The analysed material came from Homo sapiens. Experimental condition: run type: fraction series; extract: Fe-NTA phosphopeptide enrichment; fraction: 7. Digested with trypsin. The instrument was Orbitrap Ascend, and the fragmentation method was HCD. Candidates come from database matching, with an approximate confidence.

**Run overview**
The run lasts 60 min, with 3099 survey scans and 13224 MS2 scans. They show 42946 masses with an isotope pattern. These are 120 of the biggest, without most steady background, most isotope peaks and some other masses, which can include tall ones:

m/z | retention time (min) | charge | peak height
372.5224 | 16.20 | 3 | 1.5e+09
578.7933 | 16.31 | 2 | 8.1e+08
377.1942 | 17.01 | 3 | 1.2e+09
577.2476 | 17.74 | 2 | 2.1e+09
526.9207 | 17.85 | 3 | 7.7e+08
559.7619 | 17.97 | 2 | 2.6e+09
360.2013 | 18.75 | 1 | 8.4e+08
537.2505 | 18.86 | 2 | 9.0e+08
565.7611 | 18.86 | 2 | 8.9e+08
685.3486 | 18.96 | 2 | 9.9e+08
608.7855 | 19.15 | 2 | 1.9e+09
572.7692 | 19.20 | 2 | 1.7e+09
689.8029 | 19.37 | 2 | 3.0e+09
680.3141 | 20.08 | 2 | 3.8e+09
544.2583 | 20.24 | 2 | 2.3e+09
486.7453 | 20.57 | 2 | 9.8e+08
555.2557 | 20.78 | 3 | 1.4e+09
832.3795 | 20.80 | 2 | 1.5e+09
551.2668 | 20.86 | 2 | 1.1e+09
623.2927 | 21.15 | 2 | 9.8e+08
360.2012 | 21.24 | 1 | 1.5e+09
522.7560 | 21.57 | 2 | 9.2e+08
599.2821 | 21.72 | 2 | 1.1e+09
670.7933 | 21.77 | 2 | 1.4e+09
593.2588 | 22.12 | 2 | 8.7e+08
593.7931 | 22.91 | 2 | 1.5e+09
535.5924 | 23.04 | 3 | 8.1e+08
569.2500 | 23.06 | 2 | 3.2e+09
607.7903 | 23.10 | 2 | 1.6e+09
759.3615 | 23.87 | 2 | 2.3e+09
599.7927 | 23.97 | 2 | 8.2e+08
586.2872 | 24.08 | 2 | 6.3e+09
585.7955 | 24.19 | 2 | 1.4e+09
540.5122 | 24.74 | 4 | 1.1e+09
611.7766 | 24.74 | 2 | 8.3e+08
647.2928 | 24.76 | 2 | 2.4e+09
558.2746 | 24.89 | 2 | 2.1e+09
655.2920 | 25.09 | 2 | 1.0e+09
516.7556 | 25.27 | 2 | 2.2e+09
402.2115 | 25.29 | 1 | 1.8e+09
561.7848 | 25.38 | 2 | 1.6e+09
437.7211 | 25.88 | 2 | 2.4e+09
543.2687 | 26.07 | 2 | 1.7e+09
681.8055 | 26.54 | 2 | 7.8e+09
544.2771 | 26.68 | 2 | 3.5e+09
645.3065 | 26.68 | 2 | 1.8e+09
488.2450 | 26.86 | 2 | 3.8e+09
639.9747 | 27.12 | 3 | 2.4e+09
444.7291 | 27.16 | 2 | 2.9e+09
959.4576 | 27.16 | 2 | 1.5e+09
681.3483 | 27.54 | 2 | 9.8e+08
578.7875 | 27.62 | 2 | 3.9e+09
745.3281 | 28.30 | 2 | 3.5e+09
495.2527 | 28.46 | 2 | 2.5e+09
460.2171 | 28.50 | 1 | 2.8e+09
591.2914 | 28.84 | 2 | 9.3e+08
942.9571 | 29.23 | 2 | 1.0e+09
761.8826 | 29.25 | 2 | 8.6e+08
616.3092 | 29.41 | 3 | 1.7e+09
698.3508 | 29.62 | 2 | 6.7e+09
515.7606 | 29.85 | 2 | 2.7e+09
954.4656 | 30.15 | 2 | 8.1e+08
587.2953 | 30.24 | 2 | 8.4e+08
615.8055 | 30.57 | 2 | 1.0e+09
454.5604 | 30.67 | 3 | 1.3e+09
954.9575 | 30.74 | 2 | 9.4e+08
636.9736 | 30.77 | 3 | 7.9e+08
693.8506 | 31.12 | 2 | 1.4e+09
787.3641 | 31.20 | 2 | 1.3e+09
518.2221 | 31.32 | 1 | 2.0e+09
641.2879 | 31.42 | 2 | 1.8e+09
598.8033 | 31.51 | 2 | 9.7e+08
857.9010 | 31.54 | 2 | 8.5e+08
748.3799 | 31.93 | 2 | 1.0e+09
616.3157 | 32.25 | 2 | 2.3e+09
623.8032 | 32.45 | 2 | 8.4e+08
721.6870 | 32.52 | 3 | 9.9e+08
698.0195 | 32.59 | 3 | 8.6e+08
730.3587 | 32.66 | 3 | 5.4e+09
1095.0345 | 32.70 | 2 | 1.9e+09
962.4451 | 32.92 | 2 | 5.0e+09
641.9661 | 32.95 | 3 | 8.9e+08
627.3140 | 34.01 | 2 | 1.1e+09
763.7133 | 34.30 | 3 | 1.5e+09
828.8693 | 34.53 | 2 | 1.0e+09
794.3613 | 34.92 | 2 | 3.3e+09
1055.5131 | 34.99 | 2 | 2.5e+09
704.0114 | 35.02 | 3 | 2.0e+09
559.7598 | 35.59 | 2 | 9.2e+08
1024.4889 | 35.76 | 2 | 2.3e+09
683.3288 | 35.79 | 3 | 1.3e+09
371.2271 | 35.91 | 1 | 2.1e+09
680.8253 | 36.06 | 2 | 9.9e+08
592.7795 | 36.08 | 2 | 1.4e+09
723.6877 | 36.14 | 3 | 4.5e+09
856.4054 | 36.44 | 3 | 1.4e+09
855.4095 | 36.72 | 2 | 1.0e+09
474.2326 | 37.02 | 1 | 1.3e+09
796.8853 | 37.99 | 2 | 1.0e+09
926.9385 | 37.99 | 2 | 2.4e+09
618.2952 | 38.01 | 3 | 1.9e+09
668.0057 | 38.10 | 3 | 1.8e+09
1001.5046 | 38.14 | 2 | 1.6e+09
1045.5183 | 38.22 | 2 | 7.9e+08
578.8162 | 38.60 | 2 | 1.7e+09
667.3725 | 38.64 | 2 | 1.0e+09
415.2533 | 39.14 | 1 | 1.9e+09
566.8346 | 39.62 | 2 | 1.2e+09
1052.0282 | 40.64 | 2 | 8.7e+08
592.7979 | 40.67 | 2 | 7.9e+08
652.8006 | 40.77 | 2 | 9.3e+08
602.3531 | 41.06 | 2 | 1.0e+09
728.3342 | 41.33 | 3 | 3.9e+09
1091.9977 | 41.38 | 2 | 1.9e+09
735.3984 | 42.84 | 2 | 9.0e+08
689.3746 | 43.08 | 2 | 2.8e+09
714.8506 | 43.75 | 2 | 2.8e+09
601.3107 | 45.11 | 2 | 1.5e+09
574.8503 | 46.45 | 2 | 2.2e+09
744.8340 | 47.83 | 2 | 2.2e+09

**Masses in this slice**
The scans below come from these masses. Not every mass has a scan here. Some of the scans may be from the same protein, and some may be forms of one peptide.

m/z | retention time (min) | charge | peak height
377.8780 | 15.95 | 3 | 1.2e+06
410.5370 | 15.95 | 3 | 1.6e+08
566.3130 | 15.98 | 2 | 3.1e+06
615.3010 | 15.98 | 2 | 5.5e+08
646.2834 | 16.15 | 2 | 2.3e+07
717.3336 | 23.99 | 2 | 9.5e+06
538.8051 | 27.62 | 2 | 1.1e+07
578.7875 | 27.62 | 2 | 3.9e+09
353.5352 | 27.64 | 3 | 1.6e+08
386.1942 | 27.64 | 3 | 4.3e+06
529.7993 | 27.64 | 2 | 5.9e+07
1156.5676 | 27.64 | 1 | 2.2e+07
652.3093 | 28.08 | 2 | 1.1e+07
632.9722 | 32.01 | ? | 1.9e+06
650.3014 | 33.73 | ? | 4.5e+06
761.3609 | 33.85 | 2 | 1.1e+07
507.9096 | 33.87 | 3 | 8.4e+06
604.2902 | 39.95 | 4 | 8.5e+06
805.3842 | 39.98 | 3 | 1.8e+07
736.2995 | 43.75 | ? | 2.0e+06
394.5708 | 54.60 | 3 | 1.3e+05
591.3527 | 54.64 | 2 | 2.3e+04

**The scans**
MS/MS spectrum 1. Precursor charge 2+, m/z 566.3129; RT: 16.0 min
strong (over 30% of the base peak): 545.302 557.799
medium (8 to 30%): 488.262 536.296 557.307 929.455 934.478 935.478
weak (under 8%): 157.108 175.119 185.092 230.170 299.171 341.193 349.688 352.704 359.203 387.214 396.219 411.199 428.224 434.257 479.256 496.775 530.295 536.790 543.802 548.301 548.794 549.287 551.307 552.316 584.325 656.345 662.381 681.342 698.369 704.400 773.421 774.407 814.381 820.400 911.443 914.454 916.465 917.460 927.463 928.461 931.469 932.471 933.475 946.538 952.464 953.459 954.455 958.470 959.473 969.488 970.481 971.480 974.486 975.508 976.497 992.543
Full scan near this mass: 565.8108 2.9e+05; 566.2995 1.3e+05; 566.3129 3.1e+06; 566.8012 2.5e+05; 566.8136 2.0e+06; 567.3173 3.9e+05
Match: no confident match

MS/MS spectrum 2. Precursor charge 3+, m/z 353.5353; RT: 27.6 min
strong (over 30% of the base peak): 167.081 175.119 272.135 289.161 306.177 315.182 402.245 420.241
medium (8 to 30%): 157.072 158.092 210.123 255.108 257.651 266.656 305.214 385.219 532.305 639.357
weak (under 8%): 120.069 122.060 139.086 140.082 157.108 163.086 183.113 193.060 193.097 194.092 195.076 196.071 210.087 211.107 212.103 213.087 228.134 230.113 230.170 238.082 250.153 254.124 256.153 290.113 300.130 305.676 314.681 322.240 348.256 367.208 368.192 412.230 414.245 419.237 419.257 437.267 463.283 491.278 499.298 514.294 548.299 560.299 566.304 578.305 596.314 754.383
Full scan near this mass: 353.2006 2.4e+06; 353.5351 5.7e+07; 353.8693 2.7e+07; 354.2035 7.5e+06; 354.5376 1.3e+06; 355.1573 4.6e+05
Match: [+304.2071]-DAS[-18.0106]PINR (confidence 0.90)
From: Serine/threonine-protein kinase PRP4 homolog (PRP4K, Q13523)
Ions assigned:
m/z 175.119: y(1)
m/z 289.161: y(2)
m/z 402.245: y(3)
m/z 499.298: y(4)
m/z 250.153: y(4)(2+)
m/z 639.357: y(6)
m/z 420.241: b(1)
m/z 491.278: b(2)
m/z 560.299: b(3)
m/z 157.108: y(1)-18
m/z 158.092: y(1)-17
m/z 272.135: y(2)-17
m/z 385.219: y(3)-17
m/z 463.283: a(2)
m/z 532.305: a(3)
m/z 139.086: internal-S[-18.0106]P-28
m/z 167.081: internal-S[-18.0106]P
m/z 228.134: internal-IN
m/z 305.214: intact tag

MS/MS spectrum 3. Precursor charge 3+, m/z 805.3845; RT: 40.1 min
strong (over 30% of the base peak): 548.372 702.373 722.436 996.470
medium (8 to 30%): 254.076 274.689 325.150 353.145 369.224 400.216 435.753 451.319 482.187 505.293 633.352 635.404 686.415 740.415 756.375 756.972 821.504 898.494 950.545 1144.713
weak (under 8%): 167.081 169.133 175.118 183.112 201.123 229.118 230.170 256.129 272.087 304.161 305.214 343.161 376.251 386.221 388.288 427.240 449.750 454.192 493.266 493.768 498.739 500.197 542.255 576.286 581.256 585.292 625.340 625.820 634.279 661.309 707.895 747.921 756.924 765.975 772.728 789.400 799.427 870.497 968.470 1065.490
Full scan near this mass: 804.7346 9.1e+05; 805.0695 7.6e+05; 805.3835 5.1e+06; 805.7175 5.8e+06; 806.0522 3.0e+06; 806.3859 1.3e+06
Match: [+304.2071]-AEQS[+79.9663]PVSS[+79.9663]DVEVSSPK[+304.2071] (confidence 0.90); [+304.2071]-AEQS[+79.9663]PVS[+79.9663]SDVEVSSPK[+304.2071] (confidence 0.10)
Too few site-determining ions to place the modification firmly.
From: Zinc finger protein 423 (ZNF423, Q2M1K9)
Ions assigned, assuming the first:
m/z 451.319: y(1)
m/z 548.372: y(2)
m/z 274.689: y(2)(2+)
m/z 635.404: y(3)
m/z 722.436: y(4)
m/z 821.504: y(5)
m/z 950.545: y(6)
m/z 376.251: b(1)
m/z 505.293: b(2)
m/z 633.352: b(3)
m/z 996.470: b(6)
m/z 702.373: b(4)-98
m/z 799.427: b(5)-98
m/z 898.494: b(6)-98
m/z 1065.490: b(7)-18
m/z 968.470: a(6)
m/z 772.728: prec-98(3+)
m/z 201.123: internal-VE-28
m/z 229.118: internal-VE
m/z 305.214: intact tag

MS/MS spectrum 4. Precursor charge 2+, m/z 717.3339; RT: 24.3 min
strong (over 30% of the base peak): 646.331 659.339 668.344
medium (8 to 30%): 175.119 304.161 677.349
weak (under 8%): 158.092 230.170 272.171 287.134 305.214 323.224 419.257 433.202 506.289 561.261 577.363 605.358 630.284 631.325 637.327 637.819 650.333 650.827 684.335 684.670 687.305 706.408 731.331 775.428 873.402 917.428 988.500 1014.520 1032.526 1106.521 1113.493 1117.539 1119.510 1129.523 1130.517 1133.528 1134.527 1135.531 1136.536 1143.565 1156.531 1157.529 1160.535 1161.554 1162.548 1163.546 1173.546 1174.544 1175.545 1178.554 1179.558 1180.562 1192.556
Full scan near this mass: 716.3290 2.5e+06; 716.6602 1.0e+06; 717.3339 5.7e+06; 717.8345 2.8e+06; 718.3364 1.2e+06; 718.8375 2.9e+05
Match: [+304.2071]-NSVTS[+79.9663]QEER (confidence 0.95)
From: Zinc finger protein 423 (ZNF423, Q2M1K9)
Ions assigned:
m/z 175.119: y(1)
m/z 304.161: y(2)
m/z 433.202: y(3)
m/z 561.261: y(4)
m/z 419.257: b(1)
m/z 506.289: b(2)
m/z 605.358: b(3)
m/z 706.408: b(4)
m/z 873.402: b(5)
m/z 158.092: y(1)-17
m/z 287.134: y(2)-17
m/z 630.284: y(5)-98
m/z 731.331: y(6)-98
m/z 917.428: y(8)-98
m/z 775.428: b(5)-98
m/z 1032.526: b(7)-98
m/z 577.363: a(3)
m/z 668.344: prec-98(2+)
m/z 305.214: intact tag

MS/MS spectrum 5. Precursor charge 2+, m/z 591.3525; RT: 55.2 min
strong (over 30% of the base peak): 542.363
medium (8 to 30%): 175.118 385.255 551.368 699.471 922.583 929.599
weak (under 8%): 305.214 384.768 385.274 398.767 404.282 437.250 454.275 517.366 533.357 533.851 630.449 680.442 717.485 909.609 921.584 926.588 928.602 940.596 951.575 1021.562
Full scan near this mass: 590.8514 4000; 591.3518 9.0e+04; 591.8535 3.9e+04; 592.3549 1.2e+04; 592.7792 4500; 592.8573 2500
Match: [+304.2071]-VLLS[+79.9663]PIR (confidence 0.98)
From: Rho GTPase-activating protein 31 (ARHGAP31, Q2M1Z3)
Ions assigned:
m/z 175.118: y(1)
m/z 385.255: y(3)
m/z 404.282: b(1)
m/z 517.366: b(2)
m/z 630.449: b(3)
m/z 454.275: y(4)-98
m/z 680.442: y(6)-98
m/z 699.471: b(4)-98
m/z 909.609: b(6)-98
m/z 542.363: prec-98(2+)
m/z 305.214: intact tag

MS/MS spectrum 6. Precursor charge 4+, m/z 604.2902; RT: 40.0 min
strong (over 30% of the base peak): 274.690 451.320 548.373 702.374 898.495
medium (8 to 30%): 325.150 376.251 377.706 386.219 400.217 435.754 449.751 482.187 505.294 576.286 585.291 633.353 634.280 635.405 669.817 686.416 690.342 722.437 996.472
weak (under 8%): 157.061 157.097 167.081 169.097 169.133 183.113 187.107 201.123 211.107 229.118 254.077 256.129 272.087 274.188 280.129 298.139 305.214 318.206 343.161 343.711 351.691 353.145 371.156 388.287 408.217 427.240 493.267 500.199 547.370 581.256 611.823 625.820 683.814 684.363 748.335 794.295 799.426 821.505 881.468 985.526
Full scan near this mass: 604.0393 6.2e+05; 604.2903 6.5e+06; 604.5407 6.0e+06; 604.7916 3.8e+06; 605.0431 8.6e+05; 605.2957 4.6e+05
Same neutral mass as scan 3, in a different charge state and at about the same time. Recurring here: scan 3's b(3), b(6), y(1), y(2), y(2)(2+), y(3), y(4) and y(5).
Match: [+304.2071]-AEQS[+79.9663]PVSS[+79.9663]DVEVSSPK[+304.2071] (confidence 0.98)
From: Zinc finger protein 423 (ZNF423, Q2M1K9)
Ions assigned:
m/z 451.320: y(1)
m/z 548.373: y(2)
m/z 274.690: y(2)(2+)
m/z 635.405: y(3)
m/z 318.206: y(3)(2+)
m/z 722.437: y(4)
m/z 821.505: y(5)
m/z 376.251: b(1)
m/z 505.294: b(2)
m/z 633.353: b(3)
m/z 996.472: b(6)
m/z 702.374: b(4)-98
m/z 799.426: b(5)-98
m/z 898.495: b(6)-98
m/z 985.526: b(7)-98
m/z 169.097: internal-VS-18
m/z 187.107: internal-VS
m/z 201.123: internal-VE-28
m/z 211.107: internal-VE-18
m/z 229.118: internal-VE
m/z 305.214: intact tag

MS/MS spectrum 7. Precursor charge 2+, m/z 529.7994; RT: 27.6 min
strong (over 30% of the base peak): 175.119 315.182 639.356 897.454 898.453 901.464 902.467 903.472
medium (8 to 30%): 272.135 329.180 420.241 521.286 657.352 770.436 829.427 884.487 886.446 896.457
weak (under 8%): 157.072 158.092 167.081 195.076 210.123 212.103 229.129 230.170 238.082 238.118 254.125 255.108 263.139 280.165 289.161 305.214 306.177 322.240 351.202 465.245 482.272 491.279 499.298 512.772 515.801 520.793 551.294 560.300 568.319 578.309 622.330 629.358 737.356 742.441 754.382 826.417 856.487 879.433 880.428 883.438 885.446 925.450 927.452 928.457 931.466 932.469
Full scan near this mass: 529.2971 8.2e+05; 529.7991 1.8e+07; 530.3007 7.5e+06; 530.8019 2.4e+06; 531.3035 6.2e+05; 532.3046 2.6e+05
Same neutral mass as scan 2, at another charge and at about the same time. Shared peaks include scan 2's b(1), b(2), b(3), y(1), y(2), y(4) and y(6).
Match: [+304.2071]-DAS[-18.0106]PINR (confidence 0.90)
From: Serine/threonine-protein kinase PRP4 homolog (PRP4K, Q13523)
Ions assigned:
m/z 175.119: y(1)
m/z 289.161: y(2)
m/z 499.298: y(4)
m/z 568.319: y(5)
m/z 639.356: y(6)
m/z 420.241: b(1)
m/z 491.279: b(2)
m/z 560.300: b(3)
m/z 657.352: b(4)
m/z 770.436: b(5)
m/z 158.092: y(1)-17
m/z 272.135: y(2)-17
m/z 482.272: y(4)-17
m/z 551.294: y(5)-17
m/z 622.330: y(6)-17
m/z 629.358: a(4)
m/z 742.441: a(5)
m/z 520.793: prec-18(2+)
m/z 521.286: prec-17(2+)
m/z 238.118: internal-AS[-18.0106]P
m/z 280.165: internal-S[-18.0106]PI
m/z 351.202: internal-AS[-18.0106]PI
m/z 305.214: intact tag

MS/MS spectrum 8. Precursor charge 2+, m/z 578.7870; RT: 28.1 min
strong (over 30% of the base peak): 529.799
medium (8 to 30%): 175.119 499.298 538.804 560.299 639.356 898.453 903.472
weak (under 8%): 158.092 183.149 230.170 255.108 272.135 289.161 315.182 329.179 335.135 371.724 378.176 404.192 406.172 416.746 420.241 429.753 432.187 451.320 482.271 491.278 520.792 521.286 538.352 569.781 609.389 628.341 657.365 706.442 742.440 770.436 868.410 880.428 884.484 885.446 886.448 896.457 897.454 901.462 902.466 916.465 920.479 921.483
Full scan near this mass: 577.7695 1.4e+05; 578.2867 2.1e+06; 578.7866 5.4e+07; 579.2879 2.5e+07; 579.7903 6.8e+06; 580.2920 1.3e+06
Relative to scan 7, this peptide measures about 97.98 Da heavier. The peaks in common include that scan's b(1), b(2), y(1), y(2) and y(4). Shifted by that mass: scan 7's b(5) to 868.410.
Match: [+304.2071]-DAS[+79.9663]PINR (confidence 0.99)
From: Serine/threonine-protein kinase PRP4 homolog (PRP4K, Q13523)
Ions assigned:
m/z 175.119: y(1)
m/z 289.161: y(2)
m/z 499.298: y(4)
m/z 420.241: b(1)
m/z 491.278: b(2)
m/z 868.410: b(5)
m/z 158.092: y(1)-17
m/z 272.135: y(2)-17
m/z 482.271: y(4)-17
m/z 639.356: y(6)-98
m/z 560.299: b(3)-98
m/z 770.436: b(5)-98
m/z 884.484: b(6)-98
m/z 529.799: prec-98(2+)
m/z 569.781: prec-18(2+)

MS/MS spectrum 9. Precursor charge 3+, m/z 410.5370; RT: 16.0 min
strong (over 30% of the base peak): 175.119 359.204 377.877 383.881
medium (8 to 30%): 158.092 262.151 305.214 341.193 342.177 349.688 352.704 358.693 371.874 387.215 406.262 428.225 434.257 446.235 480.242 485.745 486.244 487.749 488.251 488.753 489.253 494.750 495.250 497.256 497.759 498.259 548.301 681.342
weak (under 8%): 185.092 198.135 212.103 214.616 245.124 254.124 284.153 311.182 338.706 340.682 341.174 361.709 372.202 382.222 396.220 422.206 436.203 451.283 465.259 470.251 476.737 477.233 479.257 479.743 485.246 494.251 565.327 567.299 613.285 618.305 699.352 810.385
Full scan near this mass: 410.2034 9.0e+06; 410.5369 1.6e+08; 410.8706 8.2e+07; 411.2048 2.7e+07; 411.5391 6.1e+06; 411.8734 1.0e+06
Match: [+304.2071]-ENRS[+79.9663]PSR (confidence 0.99)
From: Serine/threonine-protein kinase PRP4 homolog (PRP4K, Q13523)
Ions assigned:
m/z 175.119: y(1)
m/z 262.151: y(2)
m/z 359.204: y(3)
m/z 434.257: b(1)
m/z 548.301: b(2)
m/z 352.704: b(3)(2+)
m/z 436.203: b(4)(2+)
m/z 158.092: y(1)-17
m/z 245.124: y(2)-17
m/z 341.193: y(3)-18
m/z 342.177: y(3)-17
m/z 428.225: y(4)-98
m/z 214.616: y(4)-98(2+)
m/z 349.688: y(6)-98(2+)
m/z 387.215: b(4)-98(2+)
m/z 479.257: b(6)-98(2+)
m/z 406.262: a(1)
m/z 377.877: prec-98(3+)
m/z 185.092: internal-PS
m/z 305.214: intact tag

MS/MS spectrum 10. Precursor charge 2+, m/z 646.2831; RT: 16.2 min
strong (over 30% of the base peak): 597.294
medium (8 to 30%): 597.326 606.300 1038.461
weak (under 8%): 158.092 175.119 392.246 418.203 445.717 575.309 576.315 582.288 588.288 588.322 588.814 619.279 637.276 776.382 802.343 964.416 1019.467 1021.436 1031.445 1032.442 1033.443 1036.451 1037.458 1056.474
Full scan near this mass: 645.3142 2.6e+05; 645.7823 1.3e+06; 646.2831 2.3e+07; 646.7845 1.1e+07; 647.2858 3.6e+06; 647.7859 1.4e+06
Match: [+304.2071]-SGGS[+79.9663]GGSGGER (confidence 0.85)
From: U4/U6.U5 tri-snRNP-associated protein 1 (SART1, O43290)
Ions assigned:
m/z 175.119: y(1)
m/z 418.203: y(4)
m/z 619.279: y(7)
m/z 392.246: b(1)
m/z 158.092: y(1)-17
m/z 802.343: y(10)-98
m/z 575.309: b(4)-98
m/z 776.382: b(7)-98
m/z 1019.467: b(10)-98
m/z 597.294: prec-98(2+)
m/z 637.276: prec-18(2+)

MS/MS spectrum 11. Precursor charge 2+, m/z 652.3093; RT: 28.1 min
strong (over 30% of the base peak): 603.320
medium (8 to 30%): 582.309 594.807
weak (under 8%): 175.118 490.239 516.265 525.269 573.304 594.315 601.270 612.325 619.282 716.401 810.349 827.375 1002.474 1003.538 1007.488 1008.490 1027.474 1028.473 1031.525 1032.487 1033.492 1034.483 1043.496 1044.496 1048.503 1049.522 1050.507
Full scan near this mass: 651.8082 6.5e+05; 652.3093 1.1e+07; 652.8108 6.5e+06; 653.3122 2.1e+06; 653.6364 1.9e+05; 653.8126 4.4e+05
Match: [+304.2071]-GS[+79.9663]REWER (confidence 0.65)
From: Semaphorin-6A (SEMA6A, Q9H2E6), if the peptide is right
Ions assigned:
m/z 175.118: y(1)
m/z 490.239: y(3)
m/z 619.282: y(4)
m/z 601.270: y(4)-18
m/z 716.401: b(4)-98
m/z 1031.525: b(6)-98
m/z 516.265: b(6)-98(2+)
m/z 603.320: prec-98(2+)

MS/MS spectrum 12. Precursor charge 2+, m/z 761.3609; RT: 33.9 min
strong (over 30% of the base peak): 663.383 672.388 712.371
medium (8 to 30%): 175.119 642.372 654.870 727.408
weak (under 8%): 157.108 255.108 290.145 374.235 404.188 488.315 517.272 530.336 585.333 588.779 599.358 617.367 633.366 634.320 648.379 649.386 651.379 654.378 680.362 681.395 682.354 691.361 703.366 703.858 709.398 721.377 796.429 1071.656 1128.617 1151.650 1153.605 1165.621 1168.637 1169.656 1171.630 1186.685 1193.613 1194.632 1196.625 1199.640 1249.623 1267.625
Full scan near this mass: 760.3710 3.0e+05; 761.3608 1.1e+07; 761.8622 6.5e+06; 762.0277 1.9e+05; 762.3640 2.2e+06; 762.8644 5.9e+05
Match: [+304.2071]-S[+79.9663]RS[+79.9663]PLLNDR (confidence 0.99)
From: Serine/threonine-protein kinase PRP4 homolog (PRP4K, Q13523)
Ions assigned:
m/z 175.119: y(1)
m/z 290.145: y(2)
m/z 404.188: y(3)
m/z 517.272: y(4)
m/z 727.408: y(6)
m/z 157.108: y(1)-18
m/z 709.398: y(6)-18
m/z 796.429: y(7)-98
m/z 530.336: b(2)-98
m/z 1249.623: b(8)-98
m/z 712.371: prec-98(2+)

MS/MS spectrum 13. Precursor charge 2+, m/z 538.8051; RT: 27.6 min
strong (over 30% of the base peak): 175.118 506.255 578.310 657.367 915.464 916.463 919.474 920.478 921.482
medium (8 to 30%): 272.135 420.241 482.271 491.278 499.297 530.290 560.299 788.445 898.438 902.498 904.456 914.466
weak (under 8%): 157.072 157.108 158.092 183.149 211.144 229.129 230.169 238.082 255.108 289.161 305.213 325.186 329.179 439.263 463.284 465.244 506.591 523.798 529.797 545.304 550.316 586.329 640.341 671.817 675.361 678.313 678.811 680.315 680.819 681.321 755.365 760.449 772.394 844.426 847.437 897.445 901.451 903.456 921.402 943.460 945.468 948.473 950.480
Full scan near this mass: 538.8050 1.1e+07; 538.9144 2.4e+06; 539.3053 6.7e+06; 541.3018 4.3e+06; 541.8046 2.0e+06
Against scan 7, the neutral mass is about 18.01 Da heavier. Recurring here: scan 7's b(1), b(2), y(1), y(2) and y(4). Moved by the same mass: scan 7's b(3) to 578.310, b(4) to 675.361, b(5) to 788.445, y(5) to 586.329, y(6) to 657.367.
Match: [+304.2071]-DASPINR (confidence 0.99)
From: Serine/threonine-protein kinase PRP4 homolog (PRP4K, Q13523)
Ions assigned:
m/z 175.118: y(1)
m/z 289.161: y(2)
m/z 499.297: y(4)
m/z 586.329: y(5)
m/z 657.367: y(6)
m/z 420.241: b(1)
m/z 491.278: b(2)
m/z 578.310: b(3)
m/z 675.361: b(4)
m/z 788.445: b(5)
m/z 157.108: y(1)-18
m/z 158.092: y(1)-17
m/z 272.135: y(2)-17
m/z 482.271: y(4)-17
m/z 640.341: y(6)-17
m/z 560.299: b(3)-18
m/z 463.284: a(2)
m/z 550.316: a(3)
m/z 760.449: a(5)
m/z 529.797: prec-18(2+)
m/z 530.290: prec-17(2+)
m/z 183.149: internal-PI-28
m/z 211.144: internal-PI
m/z 325.186: internal-PIN
m/z 305.213: intact tag

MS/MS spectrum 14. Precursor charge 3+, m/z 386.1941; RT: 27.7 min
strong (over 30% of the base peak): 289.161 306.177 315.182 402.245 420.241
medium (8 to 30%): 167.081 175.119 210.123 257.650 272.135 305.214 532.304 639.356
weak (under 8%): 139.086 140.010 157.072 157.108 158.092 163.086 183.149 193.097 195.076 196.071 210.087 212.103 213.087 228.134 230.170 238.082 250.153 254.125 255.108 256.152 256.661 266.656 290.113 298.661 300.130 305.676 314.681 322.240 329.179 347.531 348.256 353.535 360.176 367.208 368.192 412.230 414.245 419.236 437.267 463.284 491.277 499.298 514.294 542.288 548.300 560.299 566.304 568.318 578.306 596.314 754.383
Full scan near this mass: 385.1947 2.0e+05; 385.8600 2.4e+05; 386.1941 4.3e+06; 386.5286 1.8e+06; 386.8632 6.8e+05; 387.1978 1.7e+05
Same neutral mass as scan 8, at another charge and at about the same time. The peaks in common include that scan's b(1), b(2), y(1), y(2) and y(4).
Match: [+304.2071]-DAS[+79.9663]PINR (confidence 0.99)
From: Serine/threonine-protein kinase PRP4 homolog (PRP4K, Q13523)
Ions assigned:
m/z 175.119: y(1)
m/z 289.161: y(2)
m/z 402.245: y(3)
m/z 499.298: y(4)
m/z 250.153: y(4)(2+)
m/z 420.241: b(1)
m/z 491.277: b(2)
m/z 157.108: y(1)-18
m/z 158.092: y(1)-17
m/z 272.135: y(2)-17
m/z 568.318: y(5)-98
m/z 639.356: y(6)-98
m/z 560.299: b(3)-98
m/z 463.284: a(2)
m/z 353.535: prec-98(3+)
m/z 228.134: internal-IN
m/z 305.214: intact tag

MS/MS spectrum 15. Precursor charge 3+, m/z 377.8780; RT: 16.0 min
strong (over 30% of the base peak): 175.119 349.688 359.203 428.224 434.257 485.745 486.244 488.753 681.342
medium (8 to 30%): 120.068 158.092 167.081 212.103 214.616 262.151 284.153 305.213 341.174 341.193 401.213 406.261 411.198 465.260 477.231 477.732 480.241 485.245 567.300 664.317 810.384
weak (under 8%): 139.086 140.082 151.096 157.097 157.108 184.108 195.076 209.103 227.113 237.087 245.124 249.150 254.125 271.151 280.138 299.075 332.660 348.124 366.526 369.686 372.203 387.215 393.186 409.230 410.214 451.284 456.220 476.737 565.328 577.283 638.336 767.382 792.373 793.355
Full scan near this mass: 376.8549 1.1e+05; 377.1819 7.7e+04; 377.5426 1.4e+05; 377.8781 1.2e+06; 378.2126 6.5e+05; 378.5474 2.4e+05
Relative to scan 9, the neutral mass is about 97.98 Da lighter. Shared peaks include scan 9's b(1), y(1), y(2) and y(3). Shifted by that mass, divided by the ion's charge: scan 9's b(4)(2+) to 387.215.
Match: [+304.2071]-ENRS[-18.0106]PSR (confidence 0.90)
From: Serine/threonine-protein kinase PRP4 homolog (PRP4K, Q13523)
Ions assigned:
m/z 175.119: y(1)
m/z 262.151: y(2)
m/z 359.203: y(3)
m/z 428.224: y(4)
m/z 214.616: y(4)(2+)
m/z 349.688: y(6)(2+)
m/z 434.257: b(1)
m/z 387.215: b(4)(2+)
m/z 157.108: y(1)-18
m/z 158.092: y(1)-17
m/z 245.124: y(2)-17
m/z 341.193: y(3)-18
m/z 410.214: y(4)-18
m/z 411.198: y(4)-17
m/z 567.300: y(5)-17
m/z 284.153: y(5)-17(2+)
m/z 681.342: y(6)-17
m/z 341.174: y(6)-17(2+)
m/z 406.261: a(1)
m/z 372.203: prec-17(3+)
m/z 139.086: internal-S[-18.0106]P-28
m/z 167.081: internal-S[-18.0106]P
m/z 271.151: internal-NR
m/z 305.213: intact tag

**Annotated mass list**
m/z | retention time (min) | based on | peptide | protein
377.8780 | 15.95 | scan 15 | [+304.2071]-ENRS[-18.0106]PSR | PRP4K
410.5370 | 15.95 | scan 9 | [+304.2071]-ENRS[+79.9663]PSR | PRP4K
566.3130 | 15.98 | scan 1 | no label | -
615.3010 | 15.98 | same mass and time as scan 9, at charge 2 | [+304.2071]-ENRS[+79.9663]PSR | PRP4K
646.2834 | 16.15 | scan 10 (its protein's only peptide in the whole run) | [+304.2071]-SGGS[+79.9663]GGSGGER | SART1 (rests on one peptide)
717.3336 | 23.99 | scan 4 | [+304.2071]-NSVTS[+79.9663]QEER | ZNF423
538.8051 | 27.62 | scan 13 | [+304.2071]-DASPINR | PRP4K
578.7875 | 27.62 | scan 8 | [+304.2071]-DAS[+79.9663]PINR | PRP4K
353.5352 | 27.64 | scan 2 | [+304.2071]-DAS[-18.0106]PINR | PRP4K
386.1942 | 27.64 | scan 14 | [+304.2071]-DAS[+79.9663]PINR | PRP4K
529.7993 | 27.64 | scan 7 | [+304.2071]-DAS[-18.0106]PINR | PRP4K
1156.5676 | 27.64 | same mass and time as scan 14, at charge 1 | [+304.2071]-DAS[+79.9663]PINR | PRP4K
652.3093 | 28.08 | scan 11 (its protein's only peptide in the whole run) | [+304.2071]-GS[+79.9663]REWER (uncertain) | SEMA6A, if the peptide is right (rests on one peptide)
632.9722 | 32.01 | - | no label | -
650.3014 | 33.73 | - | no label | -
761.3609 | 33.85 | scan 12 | [+304.2071]-S[+79.9663]RS[+79.9663]PLLNDR | PRP4K
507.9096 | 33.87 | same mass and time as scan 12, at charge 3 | [+304.2071]-S[+79.9663]RS[+79.9663]PLLNDR | PRP4K
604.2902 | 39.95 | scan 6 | [+304.2071]-AEQS[+79.9663]PVSS[+79.9663]DVEVSSPK[+304.2071] | ZNF423
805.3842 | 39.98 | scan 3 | [+304.2071]-AEQS[+79.9663]PVSS[+79.9663]DVEVSSPK[+304.2071] (site uncertain) | ZNF423
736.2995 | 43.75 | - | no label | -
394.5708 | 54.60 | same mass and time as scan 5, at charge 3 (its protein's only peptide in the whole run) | [+304.2071]-VLLS[+79.9663]PIR | ARHGAP31 (rests on one peptide)
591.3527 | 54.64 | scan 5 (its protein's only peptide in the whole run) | [+304.2071]-VLLS[+79.9663]PIR | ARHGAP31 (rests on one peptide)

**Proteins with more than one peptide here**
- Scans 2, 7, 8, 9, 12, 13, 14 and 15: 3 peptides of Serine/threonine-protein kinase PRP4 homolog (PRP4K, Q13523). These scans cover residues 338-344, 366-374 and 429-435 of its 1007 residues.
- Scans 3, 4 and 6: 2 peptides of Zinc finger protein 423 (ZNF423, Q2M1K9). These scans cover residues 46-54 and 601-616 of its 1284 residues.